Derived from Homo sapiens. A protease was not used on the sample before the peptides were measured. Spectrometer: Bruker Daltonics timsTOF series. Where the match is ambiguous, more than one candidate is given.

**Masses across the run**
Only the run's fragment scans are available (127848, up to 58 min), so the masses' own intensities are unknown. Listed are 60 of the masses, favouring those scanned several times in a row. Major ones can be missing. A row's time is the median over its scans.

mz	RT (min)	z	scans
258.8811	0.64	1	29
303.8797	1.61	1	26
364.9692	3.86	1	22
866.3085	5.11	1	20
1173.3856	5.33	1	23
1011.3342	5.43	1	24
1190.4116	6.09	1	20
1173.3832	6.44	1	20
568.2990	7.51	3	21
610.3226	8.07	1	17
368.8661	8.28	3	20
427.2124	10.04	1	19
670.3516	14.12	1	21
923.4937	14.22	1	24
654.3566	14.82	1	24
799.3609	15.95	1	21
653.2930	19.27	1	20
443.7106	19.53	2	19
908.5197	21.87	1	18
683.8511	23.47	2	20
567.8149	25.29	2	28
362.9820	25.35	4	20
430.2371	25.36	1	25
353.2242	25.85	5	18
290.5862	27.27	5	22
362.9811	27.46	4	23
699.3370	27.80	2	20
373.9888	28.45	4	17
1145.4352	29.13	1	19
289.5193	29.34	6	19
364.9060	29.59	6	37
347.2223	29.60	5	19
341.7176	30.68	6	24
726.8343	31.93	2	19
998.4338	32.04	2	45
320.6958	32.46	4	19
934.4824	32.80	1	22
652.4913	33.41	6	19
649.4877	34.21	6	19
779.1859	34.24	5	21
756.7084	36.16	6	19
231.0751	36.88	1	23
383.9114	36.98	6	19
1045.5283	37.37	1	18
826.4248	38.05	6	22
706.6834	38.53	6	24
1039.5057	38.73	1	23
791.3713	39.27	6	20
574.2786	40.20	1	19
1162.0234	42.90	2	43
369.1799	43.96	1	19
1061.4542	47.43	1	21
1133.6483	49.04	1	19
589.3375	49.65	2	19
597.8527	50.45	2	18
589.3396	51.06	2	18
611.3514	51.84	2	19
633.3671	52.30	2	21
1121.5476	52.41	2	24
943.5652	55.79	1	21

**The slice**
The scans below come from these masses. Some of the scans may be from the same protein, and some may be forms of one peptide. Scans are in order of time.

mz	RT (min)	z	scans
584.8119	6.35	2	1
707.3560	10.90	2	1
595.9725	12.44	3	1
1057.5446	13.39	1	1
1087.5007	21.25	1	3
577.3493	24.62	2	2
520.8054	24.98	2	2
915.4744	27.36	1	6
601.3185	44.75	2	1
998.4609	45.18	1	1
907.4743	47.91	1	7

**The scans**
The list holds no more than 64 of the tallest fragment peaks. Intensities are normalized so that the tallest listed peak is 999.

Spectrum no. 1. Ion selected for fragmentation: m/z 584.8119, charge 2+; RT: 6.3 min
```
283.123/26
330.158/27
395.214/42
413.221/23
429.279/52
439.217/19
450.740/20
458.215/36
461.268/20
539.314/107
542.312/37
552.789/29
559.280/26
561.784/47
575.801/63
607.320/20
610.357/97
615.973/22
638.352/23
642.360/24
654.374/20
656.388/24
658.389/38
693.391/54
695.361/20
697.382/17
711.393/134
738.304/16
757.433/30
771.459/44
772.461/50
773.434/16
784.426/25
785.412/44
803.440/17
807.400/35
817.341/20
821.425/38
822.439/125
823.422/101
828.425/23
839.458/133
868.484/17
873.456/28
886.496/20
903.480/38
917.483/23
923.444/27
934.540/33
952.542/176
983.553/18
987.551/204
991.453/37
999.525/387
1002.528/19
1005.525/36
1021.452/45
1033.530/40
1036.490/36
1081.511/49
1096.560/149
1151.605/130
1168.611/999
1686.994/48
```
Leading candidate: SELQTAKKTY
Confidence in the match: 0.99
Protein: Rho GTPase-activating protein 4 (ARHGAP4, P98171)
Annotation: 283.123 -> y2, 330.158 -> b3, 429.279 -> TAKK internal, 458.215 -> b4, 539.314 -> y4, 559.280 -> b5, 575.801 -> precursor-H2O 2+, 610.357 -> y5, 693.391 -> y6-H2O, 711.393 -> y6, 821.425 -> y7-H2O, 822.439 -> y7-NH3, 839.458 -> y7, 868.484 -> b8-H2O, 886.496 -> b8, 934.540 -> y8-H2O, 952.542 -> y8, 987.551 -> b9, 1168.611 -> precursor

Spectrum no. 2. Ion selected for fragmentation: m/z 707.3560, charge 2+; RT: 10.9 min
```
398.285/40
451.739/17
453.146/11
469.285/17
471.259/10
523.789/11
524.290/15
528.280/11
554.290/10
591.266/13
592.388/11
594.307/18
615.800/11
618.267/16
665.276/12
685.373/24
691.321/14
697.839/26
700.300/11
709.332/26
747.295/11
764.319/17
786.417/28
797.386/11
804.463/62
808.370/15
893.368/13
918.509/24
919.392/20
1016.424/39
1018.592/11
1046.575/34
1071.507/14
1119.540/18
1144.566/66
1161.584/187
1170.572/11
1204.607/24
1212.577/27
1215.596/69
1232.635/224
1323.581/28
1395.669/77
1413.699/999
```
Leading candidate: KLRPPPDNQDAY
Confidence in the match: 0.99
Protein: Transcription initiation factor TFIID subunit 6 (TAF6, P49848)
Annotation: 398.285 -> b3, 523.789 -> b9 2+, 592.388 -> b5, 804.463 -> b7, 918.509 -> b8, 919.392 -> y8, 1016.424 -> y9, 1046.575 -> b9, 1144.566 -> b10-NH3, 1161.584 -> b10, 1215.596 -> b11-NH3, 1232.635 -> b11, 1413.699 -> precursor

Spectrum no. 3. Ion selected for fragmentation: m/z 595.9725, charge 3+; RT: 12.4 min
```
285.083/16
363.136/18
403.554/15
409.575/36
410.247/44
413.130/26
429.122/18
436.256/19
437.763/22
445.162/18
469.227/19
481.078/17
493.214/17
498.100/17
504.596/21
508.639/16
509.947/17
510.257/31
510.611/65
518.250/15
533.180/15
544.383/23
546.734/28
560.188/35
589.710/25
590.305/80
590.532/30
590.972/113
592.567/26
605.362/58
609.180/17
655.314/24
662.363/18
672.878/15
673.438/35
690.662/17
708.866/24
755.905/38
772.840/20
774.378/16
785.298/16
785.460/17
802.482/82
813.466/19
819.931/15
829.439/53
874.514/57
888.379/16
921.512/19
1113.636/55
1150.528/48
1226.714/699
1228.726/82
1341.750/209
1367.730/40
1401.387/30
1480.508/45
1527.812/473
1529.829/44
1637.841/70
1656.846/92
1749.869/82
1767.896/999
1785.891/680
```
Leading candidate: EEWDPQKAEEKRKL
Confidence in the match: 0.99
Protein: Sperm-associated antigen 7 (SPAG7, O75391)
Annotation: 445.162 -> b3, 509.947 -> y12 3+, 544.383 -> y4, 560.188 -> b4, 590.305 -> precursor-NH3 3+, 605.362 -> y10-NH3 2+, 662.363 -> y11-H2O 2+, 673.438 -> y5, 755.905 -> y12-NH3 2+, 785.298 -> b6, 785.460 -> y6-NH3, 802.482 -> y6, 819.931 -> y13-H2O 2+, 1226.714 -> y10, 1341.750 -> y11, 1527.812 -> y12, 1656.846 -> y13, 1785.891 -> precursor

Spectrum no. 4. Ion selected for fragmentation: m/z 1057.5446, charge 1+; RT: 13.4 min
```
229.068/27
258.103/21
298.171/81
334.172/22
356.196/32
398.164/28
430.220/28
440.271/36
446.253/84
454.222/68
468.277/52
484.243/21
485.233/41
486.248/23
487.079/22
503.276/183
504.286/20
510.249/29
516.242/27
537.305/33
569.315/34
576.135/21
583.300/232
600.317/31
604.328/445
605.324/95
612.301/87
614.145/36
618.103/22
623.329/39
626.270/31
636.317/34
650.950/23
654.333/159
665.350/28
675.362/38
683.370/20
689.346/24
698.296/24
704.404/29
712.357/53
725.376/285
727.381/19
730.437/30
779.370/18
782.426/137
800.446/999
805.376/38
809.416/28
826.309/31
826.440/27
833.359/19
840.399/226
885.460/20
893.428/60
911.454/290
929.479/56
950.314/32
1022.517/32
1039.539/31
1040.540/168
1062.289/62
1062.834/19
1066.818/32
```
Leading candidate: GAEVPTGTNVL
Confidence in the match: 0.75
Protein: phospholipase A2 inhibitor and Ly6/PLAUR domain-containing protein (PINLYP, A6NC86), if the peptide is right
Annotation: 258.103 -> b3, 298.171 -> VPT internal, 446.253 -> y4, 454.222 -> b5, 486.248 -> y5-NH3, 503.276 -> y5, 504.286 -> y5 isotope, 604.328 -> y6, 605.324 -> y6 isotope, 612.301 -> b7, 683.370 -> y7-H2O, 782.426 -> y8-H2O, 800.446 -> y8, 911.454 -> y9-H2O, 929.479 -> y9, 1039.539 -> precursor-H2O, 1040.540 -> precursor-NH3

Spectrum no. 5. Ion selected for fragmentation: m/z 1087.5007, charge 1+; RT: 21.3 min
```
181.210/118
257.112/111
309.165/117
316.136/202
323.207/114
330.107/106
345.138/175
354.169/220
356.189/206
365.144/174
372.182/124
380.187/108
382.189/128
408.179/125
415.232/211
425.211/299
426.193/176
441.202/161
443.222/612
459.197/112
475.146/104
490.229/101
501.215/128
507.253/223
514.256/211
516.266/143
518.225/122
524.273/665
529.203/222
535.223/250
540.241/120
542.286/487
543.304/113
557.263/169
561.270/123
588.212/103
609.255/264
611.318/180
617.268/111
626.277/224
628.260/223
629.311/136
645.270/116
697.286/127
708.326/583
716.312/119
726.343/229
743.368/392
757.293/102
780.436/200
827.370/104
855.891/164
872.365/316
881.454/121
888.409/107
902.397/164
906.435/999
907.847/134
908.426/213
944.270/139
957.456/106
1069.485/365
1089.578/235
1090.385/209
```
Leading candidate: SVNAAVSNYY
Confidence in the match: 0.99
Protein: Rho GTPase-activating protein 4 (ARHGAP4, P98171)
Annotation: 345.138 -> y2, 356.189 -> VNAA internal, 365.144 -> SNY internal, 372.182 -> b4, 425.211 -> b5-H2O, 426.193 -> b5-NH3, 443.222 -> b5, 459.197 -> y3, 524.273 -> b6-H2O, 542.286 -> b6, 611.318 -> b7-H2O, 628.260 -> y5-NH3, 629.311 -> b7, 645.270 -> y5, 716.312 -> y6, 726.343 -> b8-NH3, 743.368 -> b8, 888.409 -> b9-H2O, 906.435 -> b9, 1069.485 -> precursor-H2O

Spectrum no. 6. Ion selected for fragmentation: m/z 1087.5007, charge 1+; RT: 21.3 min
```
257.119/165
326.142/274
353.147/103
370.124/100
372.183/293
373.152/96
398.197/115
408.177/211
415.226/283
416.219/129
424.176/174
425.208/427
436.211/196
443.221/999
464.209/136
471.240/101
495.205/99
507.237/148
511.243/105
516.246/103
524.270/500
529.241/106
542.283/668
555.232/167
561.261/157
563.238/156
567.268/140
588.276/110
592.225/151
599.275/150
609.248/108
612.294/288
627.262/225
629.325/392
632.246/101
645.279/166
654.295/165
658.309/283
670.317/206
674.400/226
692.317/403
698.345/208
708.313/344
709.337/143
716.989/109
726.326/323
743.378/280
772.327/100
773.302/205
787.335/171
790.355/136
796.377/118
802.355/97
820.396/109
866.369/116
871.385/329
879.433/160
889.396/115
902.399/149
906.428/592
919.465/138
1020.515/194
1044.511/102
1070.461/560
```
Same precursor as scan 5 and at about the same time. The peaks in common include that scan's b4, b5, b6, b7, b8, b9 and y5.
Leading candidate: SVNAAVSNYY
Confidence in the match: 0.99
Protein: Rho GTPase-activating protein 4 (ARHGAP4, P98171)
Annotation: 257.119 -> NAA internal, 372.183 -> b4, 415.226 -> a5, 425.208 -> b5-H2O, 443.221 -> b5, 464.209 -> VSNY internal, 524.270 -> b6-H2O, 542.283 -> b6, 612.294 -> b7-NH3, 627.262 -> y5-H2O, 629.325 -> b7, 645.279 -> y5, 726.326 -> b8-NH3, 743.378 -> b8, 787.335 -> y7, 889.396 -> b9-NH3, 906.428 -> b9, 1070.461 -> precursor-NH3

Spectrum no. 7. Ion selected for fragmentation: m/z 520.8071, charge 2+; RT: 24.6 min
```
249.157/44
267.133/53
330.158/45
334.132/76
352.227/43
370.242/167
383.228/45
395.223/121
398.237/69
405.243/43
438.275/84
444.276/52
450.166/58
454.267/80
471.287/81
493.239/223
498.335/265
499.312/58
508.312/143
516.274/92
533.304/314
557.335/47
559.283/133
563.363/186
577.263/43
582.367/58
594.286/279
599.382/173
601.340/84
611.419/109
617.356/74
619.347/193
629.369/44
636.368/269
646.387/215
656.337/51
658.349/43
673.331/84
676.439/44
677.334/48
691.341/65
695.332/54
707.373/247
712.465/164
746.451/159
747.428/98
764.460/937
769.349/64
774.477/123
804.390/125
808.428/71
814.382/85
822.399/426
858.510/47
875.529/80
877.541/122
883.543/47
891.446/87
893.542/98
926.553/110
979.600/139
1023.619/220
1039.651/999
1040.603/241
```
Leading candidate: YIKQIKTF
Confidence in the match: 0.99
Protein: Retinoblastoma-like protein 2 (RBL2, Q08999)
Annotation: 249.157 -> a2, 267.133 -> y2, 370.242 -> IKQ internal, 395.223 -> y3, 405.243 -> b3, 438.275 -> b7 2+, 471.287 -> QIKT internal, 498.335 -> KQIK internal, 508.312 -> y4, 516.274 -> b4-NH3, 533.304 -> b4, 619.347 -> y5-NH3, 629.369 -> b5-NH3, 636.368 -> y5, 646.387 -> b5, 746.451 -> y6-H2O, 747.428 -> y6-NH3, 764.460 -> y6, 774.477 -> b6, 858.510 -> b7-NH3, 875.529 -> b7, 877.541 -> y7, 1040.603 -> precursor

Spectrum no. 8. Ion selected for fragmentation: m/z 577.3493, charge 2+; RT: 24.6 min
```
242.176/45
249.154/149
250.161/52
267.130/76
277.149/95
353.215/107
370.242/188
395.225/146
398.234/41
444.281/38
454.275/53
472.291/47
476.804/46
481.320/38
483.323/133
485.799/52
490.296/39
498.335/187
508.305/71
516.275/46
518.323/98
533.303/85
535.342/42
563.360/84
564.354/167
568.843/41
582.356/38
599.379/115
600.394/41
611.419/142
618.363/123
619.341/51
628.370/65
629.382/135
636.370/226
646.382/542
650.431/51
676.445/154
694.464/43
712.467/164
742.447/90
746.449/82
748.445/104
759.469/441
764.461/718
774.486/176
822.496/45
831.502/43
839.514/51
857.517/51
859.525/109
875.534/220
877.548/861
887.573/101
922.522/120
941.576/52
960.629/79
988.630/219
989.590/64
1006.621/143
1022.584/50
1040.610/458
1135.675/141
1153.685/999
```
Compared with scan 7, this peptide measures about 113.08 Da heavier. The peaks in common include that scan's y2, y3, y4, y5, y6 and y7. Moved by the same mass: that scan's b3 to 518.323 (b4 here), b4 to 646.382 (b5 here), b5 to 759.469 (b6 here), b6 to 887.573 (b7 here), b7 to 988.630 (b8 here).
Leading candidate: IYIKQIKTF
Confidence in the match: 0.99
Protein: Retinoblastoma-like protein 2 (RBL2, Q08999)
Annotation: 249.154 -> a2, 250.161 -> a2 isotope, 267.130 -> y2, 277.149 -> b2, 370.242 -> IKQ internal, 395.225 -> y3, 444.281 -> b7 2+, 483.323 -> IKQI internal, 485.799 -> b8-H2O 2+, 490.296 -> y4-H2O, 498.335 -> KQIK internal, 508.305 -> y4, 518.323 -> b4, 533.303 -> YIKQ internal, 568.843 -> precursor-NH3 2+, 618.363 -> y5-H2O, 619.341 -> y5-NH3, 628.370 -> b5-H2O, 629.382 -> b5-NH3, 636.370 -> y5, 646.382 -> b5, 742.447 -> b6-NH3, 746.449 -> y6-H2O, 759.469 -> b6, 764.461 -> y6, 859.525 -> y7-H2O, 877.548 -> y7, 887.573 -> b7, 988.630 -> b8, 1022.584 -> y8-H2O, 1040.610 -> y8, 1153.685 -> precursor

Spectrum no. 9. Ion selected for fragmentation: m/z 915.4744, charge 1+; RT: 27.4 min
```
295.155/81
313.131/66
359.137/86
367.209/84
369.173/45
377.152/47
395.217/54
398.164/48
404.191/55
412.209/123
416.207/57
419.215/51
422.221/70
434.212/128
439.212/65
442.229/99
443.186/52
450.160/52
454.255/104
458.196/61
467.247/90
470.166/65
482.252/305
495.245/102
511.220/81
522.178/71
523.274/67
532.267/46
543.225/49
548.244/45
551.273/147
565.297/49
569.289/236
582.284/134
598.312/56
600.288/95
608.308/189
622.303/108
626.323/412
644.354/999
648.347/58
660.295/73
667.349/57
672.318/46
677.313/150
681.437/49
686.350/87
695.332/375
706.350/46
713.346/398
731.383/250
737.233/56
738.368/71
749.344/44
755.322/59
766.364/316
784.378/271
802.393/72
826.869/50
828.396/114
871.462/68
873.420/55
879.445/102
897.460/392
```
Leading candidate: SPSPLSGSAL
Confidence in the match: 0.99
Protein: Transcription initiation factor TFIID subunit 6 (TAF6, P49848)
Annotation: 369.173 -> b4, 416.207 -> y5-H2O, 434.212 -> y5, 442.229 -> PLSGS internal, 454.255 -> a5, 482.252 -> b5, 551.273 -> b6-H2O, 569.289 -> b6, 598.312 -> a7, 608.308 -> b7-H2O, 626.323 -> b7, 644.354 -> y7, 695.332 -> b8-H2O, 713.346 -> b8, 731.383 -> y8, 766.364 -> b9-H2O, 784.378 -> b9, 897.460 -> precursor-H2O

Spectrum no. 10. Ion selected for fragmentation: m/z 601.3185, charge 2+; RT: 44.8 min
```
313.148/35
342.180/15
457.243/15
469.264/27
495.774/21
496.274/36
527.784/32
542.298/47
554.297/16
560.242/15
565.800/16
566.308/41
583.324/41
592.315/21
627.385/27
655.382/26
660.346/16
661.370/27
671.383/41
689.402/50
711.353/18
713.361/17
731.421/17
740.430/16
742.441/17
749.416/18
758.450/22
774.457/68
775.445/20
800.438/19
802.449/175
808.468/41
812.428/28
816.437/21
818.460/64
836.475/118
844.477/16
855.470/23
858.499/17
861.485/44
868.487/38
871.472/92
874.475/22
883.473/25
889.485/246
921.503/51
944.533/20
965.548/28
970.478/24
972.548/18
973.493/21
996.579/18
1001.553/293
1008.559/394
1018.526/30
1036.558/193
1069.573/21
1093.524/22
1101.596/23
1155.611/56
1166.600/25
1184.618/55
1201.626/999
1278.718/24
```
Leading candidate: AEGKRLFSFF
Confidence in the match: 0.99
Protein: BICD family-like cargo adapter 1 (BICDL1, Q6ZP65)
Annotation: 313.148 -> y2, 542.298 -> b5, 565.800 -> y9 2+, 592.315 -> precursor-H2O 2+, 627.385 -> a6, 655.382 -> b6, 660.346 -> y5, 774.457 -> a7, 802.449 -> b7, 816.437 -> y6, 861.485 -> a8, 871.472 -> b8-H2O, 889.485 -> b8, 944.533 -> y7, 1001.553 -> y8, 1008.559 -> a9, 1018.526 -> b9-H2O, 1036.558 -> b9, 1201.626 -> precursor

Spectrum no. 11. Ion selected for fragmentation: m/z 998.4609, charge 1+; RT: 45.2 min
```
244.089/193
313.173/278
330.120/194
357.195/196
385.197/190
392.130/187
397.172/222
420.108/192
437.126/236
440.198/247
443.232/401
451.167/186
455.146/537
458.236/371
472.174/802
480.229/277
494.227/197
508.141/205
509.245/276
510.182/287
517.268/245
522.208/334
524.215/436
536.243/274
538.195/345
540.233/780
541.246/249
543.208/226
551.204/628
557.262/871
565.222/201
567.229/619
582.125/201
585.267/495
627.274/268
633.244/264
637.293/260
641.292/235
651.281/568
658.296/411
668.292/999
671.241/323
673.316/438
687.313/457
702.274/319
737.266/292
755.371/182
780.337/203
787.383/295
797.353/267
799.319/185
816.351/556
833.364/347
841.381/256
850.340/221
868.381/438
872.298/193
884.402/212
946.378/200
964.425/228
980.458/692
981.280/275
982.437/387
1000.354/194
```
Leading candidate: NENGGITFF
Confidence in the match: 0.99
Protein: Retinoblastoma-like protein 2 (RBL2, Q08999)
Annotation: 244.089 -> b2, 455.146 -> b5-NH3, 472.174 -> b5, 557.262 -> a6, 567.229 -> b6-H2O, 585.267 -> b6, 668.292 -> b7-H2O, 755.371 -> y7, 816.351 -> b8-NH3, 833.364 -> b8, 884.402 -> y8, 980.458 -> precursor-H2O

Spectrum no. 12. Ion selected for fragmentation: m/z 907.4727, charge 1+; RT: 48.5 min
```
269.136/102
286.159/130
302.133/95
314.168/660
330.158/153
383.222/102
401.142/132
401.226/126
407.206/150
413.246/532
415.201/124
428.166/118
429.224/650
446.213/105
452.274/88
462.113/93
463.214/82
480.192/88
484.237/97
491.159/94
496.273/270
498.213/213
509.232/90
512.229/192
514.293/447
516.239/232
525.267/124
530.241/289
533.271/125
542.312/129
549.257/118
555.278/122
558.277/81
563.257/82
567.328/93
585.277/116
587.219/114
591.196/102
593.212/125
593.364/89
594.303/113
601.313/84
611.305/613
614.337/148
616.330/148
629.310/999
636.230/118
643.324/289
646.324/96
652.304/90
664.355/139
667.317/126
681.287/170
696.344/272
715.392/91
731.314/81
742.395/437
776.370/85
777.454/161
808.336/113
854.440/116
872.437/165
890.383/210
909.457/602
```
Leading candidate: AEIVTDIF
Confidence in the match: 0.99
Protein: Receptor expression-enhancing protein 4 (REEP4, Q9H6H4)
Annotation: 314.168 -> b3, 413.246 -> b4, 496.273 -> b5-H2O, 514.293 -> b5, 594.303 -> y5, 601.313 -> a6, 611.305 -> b6-H2O, 629.310 -> b6, 742.395 -> b7

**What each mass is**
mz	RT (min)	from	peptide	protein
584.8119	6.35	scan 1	SELQTAKKTY	ARHGAP4
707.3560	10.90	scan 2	KLRPPPDNQDAY	TAF6
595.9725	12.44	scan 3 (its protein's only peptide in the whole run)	EEWDPQKAEEKRKL	SPAG7 (rests on one peptide)
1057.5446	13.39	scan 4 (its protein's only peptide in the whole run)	GAEVPTGTNVL (uncertain)	PINLYP, if the peptide is right (rests on one peptide)
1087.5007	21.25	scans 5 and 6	SVNAAVSNYY	ARHGAP4
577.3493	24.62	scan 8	IYIKQIKTF	RBL2
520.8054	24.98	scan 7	YIKQIKTF	RBL2
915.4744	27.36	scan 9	SPSPLSGSAL	TAF6
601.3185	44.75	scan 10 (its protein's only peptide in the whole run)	AEGKRLFSFF	BICDL1 (rests on one peptide)
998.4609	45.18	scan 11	NENGGITFF	RBL2
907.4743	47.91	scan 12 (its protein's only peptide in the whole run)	AEIVTDIF	REEP4 (rests on one peptide)

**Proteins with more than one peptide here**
- Scans 1, 5 and 6: 2 peptides of Rho GTPase-activating protein 4 (ARHGAP4, P98171). These scans cover residues 162-171 and 252-261 of its 946 residues.
- Scans 2 and 9: 2 peptides of Transcription initiation factor TFIID subunit 6 (TAF6, P49848). These scans cover residues 437-448 and 634-643 of its 677 residues.
- Scans 7, 8 and 11: 3 peptides of Retinoblastoma-like protein 2 (RBL2, Q08999). These scans cover residues 752-760 and 1012-1020 of its 1139 residues.